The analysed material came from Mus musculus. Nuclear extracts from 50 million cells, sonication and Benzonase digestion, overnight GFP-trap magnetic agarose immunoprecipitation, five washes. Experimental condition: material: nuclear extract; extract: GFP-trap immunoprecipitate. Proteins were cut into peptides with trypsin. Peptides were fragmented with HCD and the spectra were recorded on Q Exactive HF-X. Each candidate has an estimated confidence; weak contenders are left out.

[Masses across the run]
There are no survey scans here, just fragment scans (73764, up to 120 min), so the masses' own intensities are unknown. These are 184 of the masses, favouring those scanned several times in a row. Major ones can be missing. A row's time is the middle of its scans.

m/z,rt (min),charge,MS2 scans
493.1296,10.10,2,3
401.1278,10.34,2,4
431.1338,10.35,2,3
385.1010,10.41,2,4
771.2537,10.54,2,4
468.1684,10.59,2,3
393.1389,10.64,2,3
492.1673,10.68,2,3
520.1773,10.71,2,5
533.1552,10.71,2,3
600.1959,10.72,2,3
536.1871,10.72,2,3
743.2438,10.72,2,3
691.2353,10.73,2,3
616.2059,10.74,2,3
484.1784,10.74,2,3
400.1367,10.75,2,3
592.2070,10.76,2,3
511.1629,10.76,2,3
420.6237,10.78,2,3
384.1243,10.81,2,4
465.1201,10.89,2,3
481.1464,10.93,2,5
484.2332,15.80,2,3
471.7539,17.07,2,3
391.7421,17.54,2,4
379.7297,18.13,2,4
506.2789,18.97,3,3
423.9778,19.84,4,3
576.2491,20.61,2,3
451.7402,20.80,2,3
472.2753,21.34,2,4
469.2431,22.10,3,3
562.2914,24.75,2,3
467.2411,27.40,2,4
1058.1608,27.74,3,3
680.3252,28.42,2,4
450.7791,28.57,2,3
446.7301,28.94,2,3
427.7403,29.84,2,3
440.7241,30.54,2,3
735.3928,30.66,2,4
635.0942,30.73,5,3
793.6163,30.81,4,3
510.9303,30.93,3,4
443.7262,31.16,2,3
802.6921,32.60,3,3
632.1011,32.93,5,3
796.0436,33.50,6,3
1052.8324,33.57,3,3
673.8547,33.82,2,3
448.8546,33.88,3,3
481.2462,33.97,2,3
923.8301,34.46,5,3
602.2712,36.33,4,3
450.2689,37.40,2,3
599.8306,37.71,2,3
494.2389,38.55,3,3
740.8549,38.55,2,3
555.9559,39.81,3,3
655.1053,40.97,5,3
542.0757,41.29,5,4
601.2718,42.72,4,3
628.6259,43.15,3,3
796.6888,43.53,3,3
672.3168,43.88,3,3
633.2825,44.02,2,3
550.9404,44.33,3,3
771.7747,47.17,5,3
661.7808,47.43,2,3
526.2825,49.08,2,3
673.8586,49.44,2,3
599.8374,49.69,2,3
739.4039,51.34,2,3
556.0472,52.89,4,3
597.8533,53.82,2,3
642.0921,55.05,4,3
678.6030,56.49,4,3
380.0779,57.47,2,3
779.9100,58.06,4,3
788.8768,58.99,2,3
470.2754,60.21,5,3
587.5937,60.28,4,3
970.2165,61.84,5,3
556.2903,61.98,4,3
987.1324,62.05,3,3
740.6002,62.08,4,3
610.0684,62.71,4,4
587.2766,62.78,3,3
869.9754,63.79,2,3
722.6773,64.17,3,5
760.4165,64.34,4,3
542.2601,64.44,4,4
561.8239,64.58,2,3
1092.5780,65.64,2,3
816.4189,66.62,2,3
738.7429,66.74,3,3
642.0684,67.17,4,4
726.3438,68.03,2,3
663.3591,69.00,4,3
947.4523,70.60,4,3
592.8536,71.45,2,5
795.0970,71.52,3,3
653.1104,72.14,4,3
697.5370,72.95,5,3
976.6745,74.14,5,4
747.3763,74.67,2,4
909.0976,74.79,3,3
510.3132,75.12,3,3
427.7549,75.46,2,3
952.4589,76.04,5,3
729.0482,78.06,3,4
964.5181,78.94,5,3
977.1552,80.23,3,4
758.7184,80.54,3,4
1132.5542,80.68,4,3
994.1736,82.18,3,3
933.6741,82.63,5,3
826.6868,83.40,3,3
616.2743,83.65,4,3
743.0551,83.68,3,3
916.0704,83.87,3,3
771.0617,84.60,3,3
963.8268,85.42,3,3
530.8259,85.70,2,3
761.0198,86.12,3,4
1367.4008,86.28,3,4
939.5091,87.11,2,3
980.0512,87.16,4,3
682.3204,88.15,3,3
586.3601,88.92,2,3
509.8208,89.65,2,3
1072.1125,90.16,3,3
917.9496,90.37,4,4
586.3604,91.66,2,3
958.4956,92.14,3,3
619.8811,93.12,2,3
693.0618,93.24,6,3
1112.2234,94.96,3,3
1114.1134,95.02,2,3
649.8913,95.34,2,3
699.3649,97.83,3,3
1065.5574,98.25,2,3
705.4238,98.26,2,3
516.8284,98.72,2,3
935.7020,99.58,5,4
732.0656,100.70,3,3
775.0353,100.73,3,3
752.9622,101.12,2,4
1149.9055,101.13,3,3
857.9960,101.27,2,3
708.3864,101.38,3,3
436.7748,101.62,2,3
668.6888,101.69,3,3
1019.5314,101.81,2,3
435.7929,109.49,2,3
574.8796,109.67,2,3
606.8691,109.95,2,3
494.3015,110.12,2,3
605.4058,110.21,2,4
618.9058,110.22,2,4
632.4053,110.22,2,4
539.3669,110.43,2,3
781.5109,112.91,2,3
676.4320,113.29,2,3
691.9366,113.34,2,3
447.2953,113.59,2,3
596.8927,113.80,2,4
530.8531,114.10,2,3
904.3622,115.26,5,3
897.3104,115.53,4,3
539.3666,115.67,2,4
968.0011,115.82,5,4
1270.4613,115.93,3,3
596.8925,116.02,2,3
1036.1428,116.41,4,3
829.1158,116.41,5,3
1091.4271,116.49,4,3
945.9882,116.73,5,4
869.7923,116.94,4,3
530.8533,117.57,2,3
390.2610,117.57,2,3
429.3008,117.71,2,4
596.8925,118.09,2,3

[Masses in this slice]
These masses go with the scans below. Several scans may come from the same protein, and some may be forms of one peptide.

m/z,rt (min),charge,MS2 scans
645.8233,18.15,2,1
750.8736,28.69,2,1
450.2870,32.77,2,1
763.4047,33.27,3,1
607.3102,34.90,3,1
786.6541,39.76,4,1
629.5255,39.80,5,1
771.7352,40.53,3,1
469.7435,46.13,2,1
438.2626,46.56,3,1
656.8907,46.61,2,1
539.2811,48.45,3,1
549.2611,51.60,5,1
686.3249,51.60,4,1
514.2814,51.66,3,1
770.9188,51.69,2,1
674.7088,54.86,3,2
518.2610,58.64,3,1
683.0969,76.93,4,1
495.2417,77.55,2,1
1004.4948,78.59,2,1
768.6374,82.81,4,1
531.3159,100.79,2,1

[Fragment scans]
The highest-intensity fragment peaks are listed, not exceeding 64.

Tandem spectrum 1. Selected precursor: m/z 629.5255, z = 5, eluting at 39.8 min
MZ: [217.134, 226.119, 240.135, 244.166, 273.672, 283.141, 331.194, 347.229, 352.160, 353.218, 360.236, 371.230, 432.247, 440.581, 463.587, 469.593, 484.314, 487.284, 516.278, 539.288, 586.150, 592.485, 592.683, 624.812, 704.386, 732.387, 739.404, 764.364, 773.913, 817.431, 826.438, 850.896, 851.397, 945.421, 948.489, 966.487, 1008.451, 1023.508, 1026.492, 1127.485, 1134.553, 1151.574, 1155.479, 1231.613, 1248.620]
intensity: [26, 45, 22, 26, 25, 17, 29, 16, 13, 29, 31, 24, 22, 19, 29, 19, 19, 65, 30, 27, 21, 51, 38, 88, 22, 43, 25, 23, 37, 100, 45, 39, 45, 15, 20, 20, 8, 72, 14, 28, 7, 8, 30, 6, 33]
Ranking:
1) GRKPGAGRNPGTAVSASSPFPQGSFSGTPGSVK: high, 90%
From: Protein AF-10 (Mllt10, O54826)
Ion assignments:
487.284 y5+
732.387 y8+
966.487 y10+
1023.508 y11+
1151.574 y12+
1248.620 y13+
624.812 y13++
331.194 b10+++
440.581 b14+++
469.593 b15+++
739.404 b16++
826.438 b18++
948.489 b20++
1134.553 y12-NH3+
1231.613 y13-NH3+
516.278 b11-NH3++
773.913 b17-H2O++
817.431 b18-H2O++
226.119 internal PQ
283.141 internal PQG

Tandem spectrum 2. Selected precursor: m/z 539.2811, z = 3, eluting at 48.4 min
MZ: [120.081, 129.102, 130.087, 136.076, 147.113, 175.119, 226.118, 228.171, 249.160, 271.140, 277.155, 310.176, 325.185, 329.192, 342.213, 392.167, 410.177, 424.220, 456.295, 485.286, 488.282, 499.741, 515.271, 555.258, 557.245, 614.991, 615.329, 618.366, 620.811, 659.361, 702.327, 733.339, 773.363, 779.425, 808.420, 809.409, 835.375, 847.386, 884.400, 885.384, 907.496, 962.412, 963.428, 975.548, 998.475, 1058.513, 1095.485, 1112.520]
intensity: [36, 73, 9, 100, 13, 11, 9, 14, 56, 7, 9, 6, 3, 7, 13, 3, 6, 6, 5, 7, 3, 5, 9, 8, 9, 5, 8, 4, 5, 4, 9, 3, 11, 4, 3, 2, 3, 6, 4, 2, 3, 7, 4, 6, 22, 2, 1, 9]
Ranking:
1) YIVKNPQAFMNYK: very high, 99%
From: General transcription factor 3C polypeptide 1 (Gtf3c1, Q8K284)
Ion assignments:
147.113 y1+
310.176 y2+
424.220 y3+
555.258 y4+
702.327 y5+
773.363 y6+
998.475 y8+
499.741 y8++
1112.520 y9+
620.811 y10++
277.155 b2+
618.366 b5+
129.102 y1-H2O+
130.087 y1-NH3+
884.400 y7-NH3+
1095.485 y9-NH3+
249.160 a2+
808.420 precursor++
226.118 internal PQ
228.171 internal VK
342.213 internal VKN
120.081 immonium F
136.076 immonium Y

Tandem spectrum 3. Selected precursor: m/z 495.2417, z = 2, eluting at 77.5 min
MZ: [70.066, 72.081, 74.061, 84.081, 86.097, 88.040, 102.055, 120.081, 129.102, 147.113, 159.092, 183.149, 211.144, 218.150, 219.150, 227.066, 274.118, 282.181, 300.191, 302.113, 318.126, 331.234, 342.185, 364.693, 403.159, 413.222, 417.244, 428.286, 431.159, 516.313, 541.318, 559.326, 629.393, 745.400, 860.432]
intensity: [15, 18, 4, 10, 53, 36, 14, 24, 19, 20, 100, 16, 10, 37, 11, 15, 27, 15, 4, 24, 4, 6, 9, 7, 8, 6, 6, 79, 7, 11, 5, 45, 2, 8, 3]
Ranking:
1) [Acetyl]-SDWMPIAK: very high, 99%
From: U11/U12 small nuclear ribonucleoprotein 35 kDa protein (Snrnp35, Q9D384)
Ion assignments:
147.113 y1+
218.150 y2+
331.234 y3+
428.286 y4+
559.326 y5+
745.400 y6+
860.432 y7+
431.159 b3+
129.102 y1-H2O+
364.693 y6-NH3++
227.066 b2-H2O+
102.055 a1+
403.159 a3+
183.149 internal PI-CO
211.144 internal PI
274.118 internal DW-CO
282.181 internal PIA
302.113 internal DW
318.126 internal WM
342.185 internal MPI
413.222 internal MPIA
70.066 immonium P
84.081 immonium K-NH3
86.097 immonium L/I
88.040 immonium D
159.092 immonium W

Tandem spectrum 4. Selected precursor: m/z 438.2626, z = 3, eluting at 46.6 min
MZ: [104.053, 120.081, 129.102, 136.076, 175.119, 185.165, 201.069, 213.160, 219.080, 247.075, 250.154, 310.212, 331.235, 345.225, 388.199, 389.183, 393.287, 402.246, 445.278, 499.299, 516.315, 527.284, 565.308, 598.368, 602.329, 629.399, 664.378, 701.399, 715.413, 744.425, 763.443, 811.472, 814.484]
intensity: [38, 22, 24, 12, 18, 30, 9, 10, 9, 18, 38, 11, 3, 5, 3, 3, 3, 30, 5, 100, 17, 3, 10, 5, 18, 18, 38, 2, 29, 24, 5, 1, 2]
Ranking:
1) NYKPVIVPGLGR: very high, 99%
From: General transcription factor 3C polypeptide 1 (Gtf3c1, Q8K284)
Ion assignments:
175.119 y1+
345.225 y3+
402.246 y4+
499.299 y5+
250.154 y5++
598.368 y6+
602.329 b5+
715.413 b6+
814.484 b7+
388.199 b3-H2O+
389.183 b3-NH3+
185.165 internal VI-CO
213.160 internal VI
310.212 internal PVI
136.076 immonium Y
Likely interfering peptide: MDIANLAK, charge 2, m/z 438.24; its peaks: b2+ 247.075, y3+ 331.235, y4+ 445.278, y5+ 516.315, y6+ 629.399, y7+ 744.425

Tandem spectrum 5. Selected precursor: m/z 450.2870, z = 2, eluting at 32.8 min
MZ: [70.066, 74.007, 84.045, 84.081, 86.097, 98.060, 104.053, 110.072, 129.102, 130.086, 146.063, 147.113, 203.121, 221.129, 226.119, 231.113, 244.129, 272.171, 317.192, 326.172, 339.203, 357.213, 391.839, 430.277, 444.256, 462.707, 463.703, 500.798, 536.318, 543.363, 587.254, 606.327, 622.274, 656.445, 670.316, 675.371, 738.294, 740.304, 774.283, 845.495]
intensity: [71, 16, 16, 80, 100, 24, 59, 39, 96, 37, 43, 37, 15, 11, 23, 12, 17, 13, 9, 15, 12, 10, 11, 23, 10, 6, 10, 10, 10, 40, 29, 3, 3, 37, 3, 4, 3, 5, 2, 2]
Ranking:
1) DKLLIAAR: very high, 98%
From: E3 ubiquitin-protein ligase TRIP12 (Trip12, G5E870)
Ion assignments:
317.192 y3+
430.277 y4+
543.363 y5+
656.445 y6+
244.129 b2+
357.213 b3+
226.119 b2-H2O+
339.203 b3-H2O+
84.081 immonium K-NH3
86.097 immonium L/I

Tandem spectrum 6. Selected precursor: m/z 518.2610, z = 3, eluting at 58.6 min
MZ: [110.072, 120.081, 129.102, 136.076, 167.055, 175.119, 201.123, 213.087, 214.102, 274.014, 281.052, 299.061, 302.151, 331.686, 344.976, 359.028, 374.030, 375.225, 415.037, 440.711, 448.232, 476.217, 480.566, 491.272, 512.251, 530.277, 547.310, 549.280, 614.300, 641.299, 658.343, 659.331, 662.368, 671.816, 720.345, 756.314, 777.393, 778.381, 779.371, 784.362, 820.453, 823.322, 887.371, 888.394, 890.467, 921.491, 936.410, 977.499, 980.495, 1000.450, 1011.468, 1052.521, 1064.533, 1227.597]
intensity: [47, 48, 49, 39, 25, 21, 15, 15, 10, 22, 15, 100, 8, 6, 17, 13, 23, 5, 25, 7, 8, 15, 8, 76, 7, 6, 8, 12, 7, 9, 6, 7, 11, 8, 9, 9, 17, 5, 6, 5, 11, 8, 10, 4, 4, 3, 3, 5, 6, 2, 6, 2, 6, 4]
Ranking:
1) LPDYSSIDIMRDK: very high, 99%
From: E3 ubiquitin-protein ligase TRIP12 (Trip12, G5E870)
Ion assignments:
549.280 y4+
662.368 y5+
331.686 y5++
777.393 y6+
890.467 y7+
977.499 y8+
1064.533 y9+
1227.597 y10+
614.300 y10++
671.816 y11++
720.345 y12++
480.566 y12+++
129.102 y1-H2O+
512.251 precursor-H2O+++
136.076 immonium Y

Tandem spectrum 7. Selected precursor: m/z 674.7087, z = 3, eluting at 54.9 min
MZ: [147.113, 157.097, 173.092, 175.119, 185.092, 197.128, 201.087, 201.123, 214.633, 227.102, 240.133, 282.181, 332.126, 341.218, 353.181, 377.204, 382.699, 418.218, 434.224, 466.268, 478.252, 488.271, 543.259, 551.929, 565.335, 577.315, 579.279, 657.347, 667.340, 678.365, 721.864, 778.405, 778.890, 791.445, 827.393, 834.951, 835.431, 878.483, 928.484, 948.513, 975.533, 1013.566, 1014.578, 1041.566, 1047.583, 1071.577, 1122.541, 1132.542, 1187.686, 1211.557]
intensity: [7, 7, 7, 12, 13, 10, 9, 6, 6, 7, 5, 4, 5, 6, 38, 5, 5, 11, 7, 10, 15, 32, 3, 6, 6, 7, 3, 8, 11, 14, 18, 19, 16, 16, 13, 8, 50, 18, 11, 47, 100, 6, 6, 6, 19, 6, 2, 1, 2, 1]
Ranking:
1) KQPEPSPALVPSLTVTTEK: very high, 99%
From: Protein AF-10 (Mllt10, O54826)
Ion assignments:
147.113 y1+
377.204 y3+
478.252 y4+
577.315 y5+
678.365 y6+
791.445 y7+
878.483 y8+
975.533 y9+
488.271 y9++
1187.686 y11+
834.951 y16++
667.340 b6+
382.699 b7++
835.431 b8+
418.218 b8++
948.513 b9+
1047.583 b10+
240.133 b2-NH3+
157.097 internal PS-CO
185.092 internal PS
197.128 internal VP
201.123 internal SL
227.102 internal PE
282.181 internal PAL
353.181 internal PSPA
466.268 internal PSPAL
565.335 internal PSPALV
579.279 internal PEPSPA

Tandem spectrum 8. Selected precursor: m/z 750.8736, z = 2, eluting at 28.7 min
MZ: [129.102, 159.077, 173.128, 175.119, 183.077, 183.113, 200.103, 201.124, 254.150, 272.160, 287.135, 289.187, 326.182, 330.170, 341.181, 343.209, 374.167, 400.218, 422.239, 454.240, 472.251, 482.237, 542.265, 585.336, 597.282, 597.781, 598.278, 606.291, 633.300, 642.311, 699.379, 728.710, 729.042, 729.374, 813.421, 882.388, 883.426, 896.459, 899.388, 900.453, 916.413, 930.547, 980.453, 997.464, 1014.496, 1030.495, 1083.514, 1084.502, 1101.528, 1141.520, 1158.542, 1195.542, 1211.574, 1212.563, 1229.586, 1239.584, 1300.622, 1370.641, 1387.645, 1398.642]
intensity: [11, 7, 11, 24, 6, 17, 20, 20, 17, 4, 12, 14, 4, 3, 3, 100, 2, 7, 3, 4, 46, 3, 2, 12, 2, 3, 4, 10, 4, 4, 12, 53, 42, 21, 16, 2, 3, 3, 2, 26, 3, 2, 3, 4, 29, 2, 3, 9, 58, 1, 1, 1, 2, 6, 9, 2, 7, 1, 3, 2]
Ranking:
1) LSAQSNSNNIEPAR: very high, 99%
From: E3 ubiquitin-protein ligase TRIP12 (Trip12, G5E870)
Ion assignments:
175.119 y1+
343.209 y3+
472.251 y4+
585.336 y5+
699.379 y6+
813.421 y7+
900.453 y8+
1014.496 y9+
1101.528 y10+
1229.586 y11+
1300.622 y12+
1387.645 y13+
201.124 b2+
272.160 b3+
400.218 b4+
916.413 b9+
1158.542 b11+
326.182 y3-NH3+
454.240 y4-H2O+
883.426 y8-NH3+
997.464 y9-NH3+
1083.514 y10-H2O+
1084.502 y10-NH3+
542.265 y10-H2O++
1211.574 y11-H2O+
1212.563 y11-NH3+
606.291 y11-H2O++
183.113 b2-H2O+
254.150 b3-H2O+
899.388 b9-NH3+
1141.520 b11-NH3+
173.128 a2+
159.077 internal SA
200.103 internal AQ
287.135 internal SAQ
374.167 internal SAQS

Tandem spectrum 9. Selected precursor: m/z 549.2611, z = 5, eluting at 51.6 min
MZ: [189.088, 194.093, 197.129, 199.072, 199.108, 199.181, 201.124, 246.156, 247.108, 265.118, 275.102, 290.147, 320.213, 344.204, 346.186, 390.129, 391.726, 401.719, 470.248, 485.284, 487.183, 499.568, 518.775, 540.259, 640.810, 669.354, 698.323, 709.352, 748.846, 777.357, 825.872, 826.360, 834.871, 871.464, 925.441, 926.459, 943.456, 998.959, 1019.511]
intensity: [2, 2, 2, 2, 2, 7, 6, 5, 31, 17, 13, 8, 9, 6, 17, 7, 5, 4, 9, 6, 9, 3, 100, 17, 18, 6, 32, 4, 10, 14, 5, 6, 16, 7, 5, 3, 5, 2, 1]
Ranking:
1) EYDPLKAGSIDGTDEDPHDRAVWR: high, 90%
From: U11/U12 small nuclear ribonucleoprotein 35 kDa protein (Snrnp35, Q9D384)
Ion assignments:
344.204 y5++
401.719 y6++
470.248 y7++
518.775 y8++
346.186 y8+++
640.810 y10++
698.323 y11++
748.846 y12++
499.568 y12+++
777.357 y13++
834.871 y14++
998.959 y18++
1019.511 y8-NH3+
825.872 y14-H2O++
826.360 y14-NH3++
275.102 b2-H2O+
390.129 b3-H2O+
487.183 b4-H2O+
943.456 b9-H2O+
265.118 a2+
201.124 internal SI

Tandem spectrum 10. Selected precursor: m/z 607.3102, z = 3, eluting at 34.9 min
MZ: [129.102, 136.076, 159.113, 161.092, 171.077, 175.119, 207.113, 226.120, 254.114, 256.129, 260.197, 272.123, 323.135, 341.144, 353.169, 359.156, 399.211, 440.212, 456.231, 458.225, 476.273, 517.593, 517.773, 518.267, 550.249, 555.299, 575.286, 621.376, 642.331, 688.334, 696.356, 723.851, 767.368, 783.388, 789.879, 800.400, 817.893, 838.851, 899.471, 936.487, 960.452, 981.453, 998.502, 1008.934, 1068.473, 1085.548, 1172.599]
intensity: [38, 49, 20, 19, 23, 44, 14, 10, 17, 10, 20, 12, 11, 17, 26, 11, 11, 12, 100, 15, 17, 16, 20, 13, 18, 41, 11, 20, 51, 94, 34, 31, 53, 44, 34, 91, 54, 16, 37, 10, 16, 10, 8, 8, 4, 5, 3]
Ranking:
1) KPNPLANSNTSGYSELK: high, 90%
From: E3 ubiquitin-protein ligase TRIP12 (Trip12, G5E870)
Ion assignments:
260.197 y2+
476.273 y4+
696.356 y6+
783.388 y7+
621.376 b6+
936.487 b9+
129.102 y1-H2O+
981.453 y9-NH3+
136.076 immonium Y

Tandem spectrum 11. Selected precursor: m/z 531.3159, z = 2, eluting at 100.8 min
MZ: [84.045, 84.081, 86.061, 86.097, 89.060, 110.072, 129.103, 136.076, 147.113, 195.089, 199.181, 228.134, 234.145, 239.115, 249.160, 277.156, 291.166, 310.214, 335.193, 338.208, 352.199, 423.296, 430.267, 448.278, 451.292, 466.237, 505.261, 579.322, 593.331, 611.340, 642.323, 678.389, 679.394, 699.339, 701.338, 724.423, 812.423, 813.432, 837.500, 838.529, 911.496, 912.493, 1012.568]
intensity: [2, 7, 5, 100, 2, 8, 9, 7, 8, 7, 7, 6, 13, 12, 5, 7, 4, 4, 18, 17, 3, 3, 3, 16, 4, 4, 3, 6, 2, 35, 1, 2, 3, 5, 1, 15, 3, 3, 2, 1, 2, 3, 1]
Ranking:
1) [Gln->pyro-Glu]-QLLLYLTSK: very high, 99%
From: E3 ubiquitin-protein ligase TRIP12 (Trip12, G5E870)
Ion assignments:
147.113 y1+
234.145 y2+
335.193 y3+
448.278 y4+
611.340 y5+
724.423 y6+
338.208 b3+
451.292 b4+
129.103 y1-H2O+
430.267 y4-H2O+
593.331 y5-H2O+
84.045 a1+
310.214 a3+
423.296 a4+
249.160 internal LY-CO
277.156 internal LY
84.081 immonium K-NH3
86.097 immonium L/I
136.076 immonium Y

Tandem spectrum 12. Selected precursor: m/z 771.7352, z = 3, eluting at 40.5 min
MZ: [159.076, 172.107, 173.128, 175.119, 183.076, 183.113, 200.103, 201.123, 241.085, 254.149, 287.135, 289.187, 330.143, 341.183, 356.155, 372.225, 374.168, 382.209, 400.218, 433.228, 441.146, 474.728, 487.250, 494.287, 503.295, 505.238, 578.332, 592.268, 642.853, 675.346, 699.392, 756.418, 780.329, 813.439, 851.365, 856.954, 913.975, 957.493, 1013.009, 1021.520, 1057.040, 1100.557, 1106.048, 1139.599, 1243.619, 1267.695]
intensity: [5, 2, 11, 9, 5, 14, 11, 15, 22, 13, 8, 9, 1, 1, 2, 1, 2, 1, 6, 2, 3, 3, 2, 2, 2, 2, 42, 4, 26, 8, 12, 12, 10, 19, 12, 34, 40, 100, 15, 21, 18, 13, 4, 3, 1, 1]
Against scan 8, this peptide measures about 812.45 Da heavier. The peaks in common include that scan's b2+, b4+ and y1+.
Ranking:
1) LSAQSNSNNIEPARTAGVSGLAR: very high, 99%
From: E3 ubiquitin-protein ligase TRIP12 (Trip12, G5E870)
Ion assignments:
175.119 y1+
503.295 y5+
494.287 y10++
578.332 y12++
642.853 y13++
699.392 y14++
756.418 y15++
813.439 y16++
856.954 y17++
913.975 y18++
957.493 y19++
1021.520 y20++
1057.040 y21++
1100.557 y22++
201.123 b2+
400.218 b4+
487.250 b5+
1013.009 y20-NH3++
183.113 b2-H2O+
254.149 b3-H2O+
382.209 b4-H2O+
173.128 a2+
372.225 a4+
159.076 internal SA
172.107 internal AQ-CO
200.103 internal AQ
287.135 internal SAQ
330.143 internal QSN
374.168 internal SAQS

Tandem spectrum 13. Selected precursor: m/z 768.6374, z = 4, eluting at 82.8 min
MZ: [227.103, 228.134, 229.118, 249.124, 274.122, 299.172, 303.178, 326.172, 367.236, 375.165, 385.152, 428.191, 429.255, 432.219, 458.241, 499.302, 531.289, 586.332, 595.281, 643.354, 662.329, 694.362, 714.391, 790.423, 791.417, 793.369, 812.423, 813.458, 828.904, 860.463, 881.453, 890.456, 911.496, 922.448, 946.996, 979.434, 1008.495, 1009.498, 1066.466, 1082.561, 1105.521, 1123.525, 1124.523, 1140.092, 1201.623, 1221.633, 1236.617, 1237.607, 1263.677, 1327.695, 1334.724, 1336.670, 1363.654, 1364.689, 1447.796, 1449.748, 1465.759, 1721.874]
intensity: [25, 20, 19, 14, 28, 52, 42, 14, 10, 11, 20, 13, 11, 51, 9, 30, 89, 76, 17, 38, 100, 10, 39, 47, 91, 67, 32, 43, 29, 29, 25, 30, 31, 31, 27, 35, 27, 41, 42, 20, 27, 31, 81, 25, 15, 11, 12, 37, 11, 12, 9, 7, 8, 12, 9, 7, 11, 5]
Ranking:
1) TASWLAAELSKEGHQVALLSGEMMVEQR: high, 90%
From: ATP-dependent RNA helicase DDX19A (Ddx19a, Q61655)
Ion assignments:
303.178 y2+
432.219 y3+
531.289 y4+
662.329 y5+
793.369 y6+
979.434 y8+
1066.466 y9+
890.456 b17++
946.996 b18++
1140.092 b22++
428.191 b4-H2O+
881.453 b17-H2O++
299.172 internal QVA
458.241 internal ASWL

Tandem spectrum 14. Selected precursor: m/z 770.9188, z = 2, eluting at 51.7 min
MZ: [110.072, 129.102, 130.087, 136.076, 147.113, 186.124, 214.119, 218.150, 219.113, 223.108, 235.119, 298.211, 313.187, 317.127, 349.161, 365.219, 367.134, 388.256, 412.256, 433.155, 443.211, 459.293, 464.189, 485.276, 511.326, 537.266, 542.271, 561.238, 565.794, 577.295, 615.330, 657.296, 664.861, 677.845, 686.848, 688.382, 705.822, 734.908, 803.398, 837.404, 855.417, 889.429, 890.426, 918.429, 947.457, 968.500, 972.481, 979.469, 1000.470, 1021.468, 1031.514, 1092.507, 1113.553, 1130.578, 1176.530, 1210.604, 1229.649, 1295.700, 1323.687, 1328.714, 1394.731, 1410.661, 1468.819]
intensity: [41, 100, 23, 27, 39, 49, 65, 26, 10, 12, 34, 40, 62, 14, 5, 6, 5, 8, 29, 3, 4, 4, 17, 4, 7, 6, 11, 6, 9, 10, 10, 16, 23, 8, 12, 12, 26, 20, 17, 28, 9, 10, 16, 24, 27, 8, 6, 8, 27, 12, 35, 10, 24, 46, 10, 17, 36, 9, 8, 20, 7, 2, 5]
Ranking:
1) RLYQYMLNAGLAK: very high, 99%
From: General transcription factor 3C polypeptide 1 (Gtf3c1, Q8K284)
Ion assignments:
147.113 y1+
218.150 y2+
388.256 y4+
459.293 y5+
855.417 b6+
968.500 b7+
577.295 b9++
1210.604 b10+
1323.687 b11+
1394.731 b12+
129.102 y1-H2O+
130.087 y1-NH3+
837.404 b6-H2O+
1295.700 a11+
136.076 immonium Y
Likely interfering peptide: RQQEVETELKMWDPHNDPNAQGDAFK, charge 4, m/z 771.61; its peaks: y3+ 365.219, y5+ 537.266, b4+ 542.271, y9+ 947.457, b8+ 1000.470, b9+ 1113.553, y11+ 1176.530

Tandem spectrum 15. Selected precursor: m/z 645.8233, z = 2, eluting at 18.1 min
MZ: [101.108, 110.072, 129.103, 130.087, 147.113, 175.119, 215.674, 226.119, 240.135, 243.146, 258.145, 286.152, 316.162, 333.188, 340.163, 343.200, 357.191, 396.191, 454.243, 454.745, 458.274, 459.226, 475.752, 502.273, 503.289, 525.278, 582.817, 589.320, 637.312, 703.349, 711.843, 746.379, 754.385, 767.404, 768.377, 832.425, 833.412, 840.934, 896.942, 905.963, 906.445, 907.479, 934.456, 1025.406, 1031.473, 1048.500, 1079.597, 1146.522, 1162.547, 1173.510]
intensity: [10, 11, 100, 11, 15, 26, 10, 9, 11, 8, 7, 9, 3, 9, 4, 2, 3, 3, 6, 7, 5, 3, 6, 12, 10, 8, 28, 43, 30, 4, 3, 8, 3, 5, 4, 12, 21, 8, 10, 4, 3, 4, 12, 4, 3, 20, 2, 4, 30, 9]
Ranking:
1) KNNTSENGLTGR: very high, 99%
From: General transcription factor 3C polypeptide 1 (Gtf3c1, Q8K284)
Ion assignments:
175.119 y1+
333.188 y3+
503.289 y5+
746.379 y7+
833.412 y8+
934.456 y9+
1048.500 y10+
1162.547 y11+
243.146 b2+
357.191 b3+
316.162 y3-NH3+
459.226 y9-NH3++
1031.473 y10-NH3+
226.119 b2-NH3+
340.163 b3-NH3+
101.108 a1+
637.312 precursor-NH3++

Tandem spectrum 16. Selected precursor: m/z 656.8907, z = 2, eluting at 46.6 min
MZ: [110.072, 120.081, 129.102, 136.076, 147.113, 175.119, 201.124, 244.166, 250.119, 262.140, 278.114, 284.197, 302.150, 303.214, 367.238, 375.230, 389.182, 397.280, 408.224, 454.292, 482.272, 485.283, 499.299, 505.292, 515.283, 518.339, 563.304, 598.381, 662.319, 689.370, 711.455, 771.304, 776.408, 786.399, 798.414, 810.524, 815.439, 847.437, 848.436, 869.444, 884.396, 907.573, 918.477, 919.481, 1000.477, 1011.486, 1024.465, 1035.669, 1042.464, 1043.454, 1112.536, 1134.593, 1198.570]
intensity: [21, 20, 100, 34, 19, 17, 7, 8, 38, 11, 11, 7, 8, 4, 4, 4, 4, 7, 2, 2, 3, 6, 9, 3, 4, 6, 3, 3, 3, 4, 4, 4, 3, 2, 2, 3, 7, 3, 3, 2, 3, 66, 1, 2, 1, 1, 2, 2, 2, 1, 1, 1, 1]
Ranking:
1) NYKPVIVPGLGR: very high, 99%
From: General transcription factor 3C polypeptide 1 (Gtf3c1, Q8K284)
Ion assignments:
175.119 y1+
499.299 y5+
711.455 y7+
810.524 y8+
907.573 y9+
454.292 y9++
1035.669 y10+
518.339 y10++
278.114 b2+
482.272 y5-NH3+
389.182 b3-NH3+
250.119 a2+
136.076 immonium Y

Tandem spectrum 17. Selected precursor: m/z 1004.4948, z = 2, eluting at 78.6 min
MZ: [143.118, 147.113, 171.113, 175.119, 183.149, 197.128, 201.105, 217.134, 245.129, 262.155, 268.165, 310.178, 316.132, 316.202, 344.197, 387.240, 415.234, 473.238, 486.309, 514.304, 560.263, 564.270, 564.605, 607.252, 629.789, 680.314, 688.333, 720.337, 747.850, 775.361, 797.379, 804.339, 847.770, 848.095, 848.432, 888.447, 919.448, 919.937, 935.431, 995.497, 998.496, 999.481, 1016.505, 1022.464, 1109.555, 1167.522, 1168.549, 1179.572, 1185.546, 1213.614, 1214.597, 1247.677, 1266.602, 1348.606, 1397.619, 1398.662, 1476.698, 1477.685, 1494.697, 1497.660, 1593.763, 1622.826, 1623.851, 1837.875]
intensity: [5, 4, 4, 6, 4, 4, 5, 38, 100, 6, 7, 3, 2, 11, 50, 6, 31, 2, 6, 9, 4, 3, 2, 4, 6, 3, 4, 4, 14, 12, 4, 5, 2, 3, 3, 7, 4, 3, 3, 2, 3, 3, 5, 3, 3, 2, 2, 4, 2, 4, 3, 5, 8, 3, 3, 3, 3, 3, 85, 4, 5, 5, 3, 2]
Ranking:
1) AVPFVPMSYQLSQSYYK: very high, 99%
From: General transcription factor 3C polypeptide 1 (Gtf3c1, Q8K284)
Ion assignments:
147.113 y1+
310.178 y2+
473.238 y3+
688.333 y5+
775.361 y6+
888.447 y7+
1016.505 y8+
1179.572 y9+
1266.602 y10+
1494.697 y12+
747.850 y12++
1593.763 y13+
797.379 y13++
1837.875 y15+
919.448 y15++
171.113 b2+
268.165 b3+
415.234 b4+
514.304 b5+
998.496 y8-H2O+
999.481 y8-NH3+
1476.698 y12-H2O+
1477.685 y12-NH3+
143.118 a2+
387.240 a4+
486.309 a5+
995.497 precursor-H2O++
197.128 internal VP
217.134 internal PF-CO
245.129 internal PF
316.132 internal PMS
344.197 internal VPF
607.252 internal PMSYQ
720.337 internal PMSYQL

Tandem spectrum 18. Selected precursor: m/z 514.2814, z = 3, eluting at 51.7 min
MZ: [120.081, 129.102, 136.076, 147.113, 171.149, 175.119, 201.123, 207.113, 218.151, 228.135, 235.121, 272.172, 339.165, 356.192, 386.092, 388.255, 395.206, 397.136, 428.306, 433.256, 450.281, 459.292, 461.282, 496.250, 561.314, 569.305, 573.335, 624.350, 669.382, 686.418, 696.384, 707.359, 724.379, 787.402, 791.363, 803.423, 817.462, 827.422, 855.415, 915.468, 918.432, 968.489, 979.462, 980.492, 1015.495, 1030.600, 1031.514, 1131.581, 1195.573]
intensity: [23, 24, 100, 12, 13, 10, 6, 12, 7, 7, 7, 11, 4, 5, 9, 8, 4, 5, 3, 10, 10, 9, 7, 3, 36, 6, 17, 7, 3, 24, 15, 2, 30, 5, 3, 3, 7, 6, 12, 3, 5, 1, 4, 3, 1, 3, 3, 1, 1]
The same neutral mass as scan 14, at another charge and at about the same time. The peaks in common include that scan's b6+, y1+, y2+, y4+ and y5+.
Ranking:
1) RLYQYMLNAGLAK: very high, 99%
From: General transcription factor 3C polypeptide 1 (Gtf3c1, Q8K284)
Ion assignments:
147.113 y1+
218.151 y2+
388.255 y4+
459.292 y5+
573.335 y6+
686.418 y7+
817.462 y8+
433.256 b3+
561.314 b4+
724.379 b5+
855.415 b6+
129.102 y1-H2O+
201.123 y2-NH3+
696.384 a5+
827.422 a6+
228.135 internal LN
356.192 internal LNAG
136.076 immonium Y

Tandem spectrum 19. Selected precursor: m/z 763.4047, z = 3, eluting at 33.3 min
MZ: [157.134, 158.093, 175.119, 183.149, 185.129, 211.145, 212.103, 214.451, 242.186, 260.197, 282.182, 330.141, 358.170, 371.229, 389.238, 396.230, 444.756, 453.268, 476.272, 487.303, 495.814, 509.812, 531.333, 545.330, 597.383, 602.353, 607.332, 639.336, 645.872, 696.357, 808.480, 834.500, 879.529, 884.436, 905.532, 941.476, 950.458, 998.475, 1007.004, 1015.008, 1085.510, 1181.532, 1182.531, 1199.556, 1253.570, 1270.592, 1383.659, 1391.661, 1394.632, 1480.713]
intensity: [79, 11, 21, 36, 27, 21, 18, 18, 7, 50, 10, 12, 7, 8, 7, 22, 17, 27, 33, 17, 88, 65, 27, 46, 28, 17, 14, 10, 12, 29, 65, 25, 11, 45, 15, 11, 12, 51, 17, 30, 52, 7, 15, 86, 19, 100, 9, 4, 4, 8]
Relative to scan 10, this peptide measures about 468.28 Da heavier. The peaks in common include scan 10's y2+, y4+ and y6+.
Ranking:
1) AIQRKPNPLANSNTSGYSELK: very high, 99%
From: E3 ubiquitin-protein ligase TRIP12 (Trip12, G5E870)
Ion assignments:
260.197 y2+
389.238 y3+
476.272 y4+
639.336 y5+
696.357 y6+
884.436 y8+
998.475 y9+
1085.510 y10+
1199.556 y11+
1270.592 y12+
185.129 b2+
597.383 b5+
808.480 b7+
905.532 b8+
453.268 b8++
509.812 b9++
545.330 b10++
602.353 b11++
645.872 b12++
1015.008 b19++
242.186 y2-H2O+
371.229 y3-H2O+
1182.531 y11-NH3+
1253.570 y12-NH3+
396.230 b7-NH3++
444.756 b8-NH3++
941.476 b18-H2O++
157.134 a2+
183.149 internal PL-CO
211.145 internal PL
212.103 internal PN
282.182 internal PLA

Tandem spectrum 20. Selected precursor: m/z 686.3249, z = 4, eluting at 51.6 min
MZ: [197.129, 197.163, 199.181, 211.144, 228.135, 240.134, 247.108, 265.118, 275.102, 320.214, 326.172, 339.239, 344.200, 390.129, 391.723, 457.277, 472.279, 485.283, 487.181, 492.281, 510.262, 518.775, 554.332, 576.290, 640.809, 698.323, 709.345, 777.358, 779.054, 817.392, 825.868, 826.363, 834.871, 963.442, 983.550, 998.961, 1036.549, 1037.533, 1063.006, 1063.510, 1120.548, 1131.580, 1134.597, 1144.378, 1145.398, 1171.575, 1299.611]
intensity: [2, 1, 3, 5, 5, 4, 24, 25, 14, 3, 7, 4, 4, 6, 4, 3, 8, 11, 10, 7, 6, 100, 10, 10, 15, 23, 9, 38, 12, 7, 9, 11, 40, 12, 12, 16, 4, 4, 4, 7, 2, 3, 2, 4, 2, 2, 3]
The same neutral mass as scan 9, at another charge and at about the same time. Recurring here: scan 9's y8++, y10++, y11++, y13++, y14++ and y18++.
Ranking:
1) EYDPLKAGSIDGTDEDPHDRAVWR: very high, 99%
From: U11/U12 small nuclear ribonucleoprotein 35 kDa protein (Snrnp35, Q9D384)
Ion assignments:
1036.549 y8+
518.775 y8++
576.290 y9++
640.809 y10++
698.323 y11++
777.358 y13++
834.871 y14++
963.442 y17++
998.961 y18++
1063.006 y19++
779.054 y21+++
817.392 y22+++
510.262 y8-NH3++
825.868 y14-H2O++
826.363 y14-NH3++
275.102 b2-H2O+
390.129 b3-H2O+
487.181 b4-H2O+
1171.575 b11-H2O+
265.118 a2+
211.144 internal PL
326.172 internal DPL
339.239 internal PLK
554.332 internal PLKAGS
1063.510 y19++ iso1

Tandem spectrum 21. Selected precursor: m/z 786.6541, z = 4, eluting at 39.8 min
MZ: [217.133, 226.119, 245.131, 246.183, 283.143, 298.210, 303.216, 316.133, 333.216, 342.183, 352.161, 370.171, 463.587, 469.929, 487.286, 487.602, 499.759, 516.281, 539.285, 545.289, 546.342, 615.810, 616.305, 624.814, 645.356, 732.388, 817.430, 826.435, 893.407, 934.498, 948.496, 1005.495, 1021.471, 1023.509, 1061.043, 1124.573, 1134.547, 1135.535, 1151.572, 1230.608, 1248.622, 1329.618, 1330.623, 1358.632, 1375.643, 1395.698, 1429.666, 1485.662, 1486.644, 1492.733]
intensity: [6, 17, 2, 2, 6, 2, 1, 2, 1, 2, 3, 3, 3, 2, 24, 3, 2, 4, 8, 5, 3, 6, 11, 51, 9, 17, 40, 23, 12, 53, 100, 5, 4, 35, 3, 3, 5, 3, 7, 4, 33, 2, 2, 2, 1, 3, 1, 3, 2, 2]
The same neutral mass as scan 1, at another charge and at about the same time. The peaks in common include that scan's b18++, b20++, y5+, y8+, y11+, y12+, y13+ and y13++.
Ranking:
1) GRKPGAGRNPGTAVSASSPFPQGSFSGTPGSVK: high, 90%
From: Protein AF-10 (Mllt10, O54826)
Ion assignments:
246.183 y2+
333.216 y3+
487.286 y5+
645.356 y7+
732.388 y8+
1023.509 y11+
1151.572 y12+
1248.622 y13+
624.814 y13++
1395.698 y14+
1492.733 y15+
826.435 b18++
948.496 b20++
1061.043 b22++
1005.495 y11-H2O+
1134.547 y12-NH3+
1230.608 y13-H2O+
615.810 y13-H2O++
616.305 y13-NH3++
516.281 b11-NH3++
817.430 b18-H2O++
1124.573 b24-NH3++
226.119 internal PQ
342.183 internal PFP
370.171 internal NPGT

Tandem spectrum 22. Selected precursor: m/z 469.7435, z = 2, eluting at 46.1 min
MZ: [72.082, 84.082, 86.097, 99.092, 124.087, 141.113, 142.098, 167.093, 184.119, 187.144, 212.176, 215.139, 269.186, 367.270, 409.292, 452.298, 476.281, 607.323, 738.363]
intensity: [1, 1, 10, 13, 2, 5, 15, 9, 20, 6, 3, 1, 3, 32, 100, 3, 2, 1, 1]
Ranking:
1) LSMMLSTR: high, 90%
From: General transcription factor 3C polypeptide 1 (Gtf3c1, Q8K284)
Ion assignments:
476.281 y4+
607.323 y5+
738.363 y6+
86.097 immonium L/I

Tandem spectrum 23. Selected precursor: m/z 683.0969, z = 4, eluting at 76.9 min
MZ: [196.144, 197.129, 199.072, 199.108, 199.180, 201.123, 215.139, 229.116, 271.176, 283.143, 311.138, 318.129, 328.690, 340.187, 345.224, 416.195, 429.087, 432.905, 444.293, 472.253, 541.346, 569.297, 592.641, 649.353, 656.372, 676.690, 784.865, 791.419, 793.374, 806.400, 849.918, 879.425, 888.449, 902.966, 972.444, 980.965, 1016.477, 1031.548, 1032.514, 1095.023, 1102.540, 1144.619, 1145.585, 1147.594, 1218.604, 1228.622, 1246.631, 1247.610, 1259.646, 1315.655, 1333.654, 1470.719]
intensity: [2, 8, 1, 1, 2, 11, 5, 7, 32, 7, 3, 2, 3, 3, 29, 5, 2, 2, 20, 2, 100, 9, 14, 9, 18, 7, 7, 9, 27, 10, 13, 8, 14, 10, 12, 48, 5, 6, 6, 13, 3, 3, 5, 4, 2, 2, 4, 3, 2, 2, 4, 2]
Ranking:
1) WMLRQETSLTSHDLFDIDPVVAR: very high, 99%
From: E3 ubiquitin-protein ligase TRIP12 (Trip12, G5E870)
Ion assignments:
345.224 y3+
444.293 y4+
541.346 y5+
271.176 y5++
656.372 y6+
328.690 y6++
1031.548 y9+
318.129 b2+
1145.585 b9+
1246.631 b10+
1333.654 b11+
1470.719 b12+
793.374 b13++
849.918 b14++
980.965 b16++
1095.023 b18++
569.297 b4-H2O+
1228.622 b10-H2O+
1315.655 b11-H2O+
784.865 b13-NH3++
972.444 b16-NH3++
197.129 internal PV
201.123 internal SL
215.139 internal LT
229.116 internal DL

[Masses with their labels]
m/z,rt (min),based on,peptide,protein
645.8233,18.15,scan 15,KNNTSENGLTGR,Gtf3c1
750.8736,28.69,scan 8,LSAQSNSNNIEPAR,Trip12
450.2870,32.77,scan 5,DKLLIAAR,Trip12
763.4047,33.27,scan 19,AIQRKPNPLANSNTSGYSELK,Trip12
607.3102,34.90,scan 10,KPNPLANSNTSGYSELK,Trip12
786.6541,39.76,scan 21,GRKPGAGRNPGTAVSASSPFPQGSFSGTPGSVK,Mllt10
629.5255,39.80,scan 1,GRKPGAGRNPGTAVSASSPFPQGSFSGTPGSVK,Mllt10
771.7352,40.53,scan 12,LSAQSNSNNIEPARTAGVSGLAR,Trip12
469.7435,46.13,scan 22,LSMMLSTR,Gtf3c1
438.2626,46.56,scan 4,NYKPVIVPGLGR,Gtf3c1
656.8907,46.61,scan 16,NYKPVIVPGLGR,Gtf3c1
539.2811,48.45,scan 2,YIVKNPQAFMNYK,Gtf3c1
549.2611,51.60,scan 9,EYDPLKAGSIDGTDEDPHDRAVWR,Snrnp35
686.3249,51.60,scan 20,EYDPLKAGSIDGTDEDPHDRAVWR,Snrnp35
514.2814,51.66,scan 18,RLYQYMLNAGLAK,Gtf3c1
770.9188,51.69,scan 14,RLYQYMLNAGLAK,Gtf3c1
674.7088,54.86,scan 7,KQPEPSPALVPSLTVTTEK,Mllt10
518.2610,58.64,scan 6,LPDYSSIDIMRDK,Trip12
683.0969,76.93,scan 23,WMLRQETSLTSHDLFDIDPVVAR,Trip12
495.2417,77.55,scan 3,[Acetyl]-SDWMPIAK,Snrnp35
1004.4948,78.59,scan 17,AVPFVPMSYQLSQSYYK,Gtf3c1
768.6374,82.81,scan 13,TASWLAAELSKEGHQVALLSGEMMVEQR,Ddx19a
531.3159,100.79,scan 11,[Gln->pyro-Glu]-QLLLYLTSK,Trip12

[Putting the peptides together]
- Scans 1, 7 and 21: 2 peptides of Protein AF-10 (Mllt10, O54826). These scans cover residues 247-265 and 329-361 of its 1068 residues.
- Scans 2, 4, 14, 15, 16, 17, 18 and 22: 6 peptides of General transcription factor 3C polypeptide 1 (Gtf3c1, Q8K284). These scans cover residues 262-269, 292-304, 778-789, 1138-1149, 1316-1328 and 1487-1503 of its 2101 residues.
- Scans 3, 9 and 20: 2 peptides of U11/U12 small nuclear ribonucleoprotein 35 kDa protein (Snrnp35, Q9D384). These scans cover residues 2-33 of its 244 residues.
- Scans 5, 6, 8, 10, 11, 12, 19 and 23: 8 peptides of E3 ubiquitin-protein ligase TRIP12 (Trip12, G5E870). These scans cover residues 828-848, 1086-1108, 1199-1207, 1758-1780 and 1998-2016 of its 2025 residues.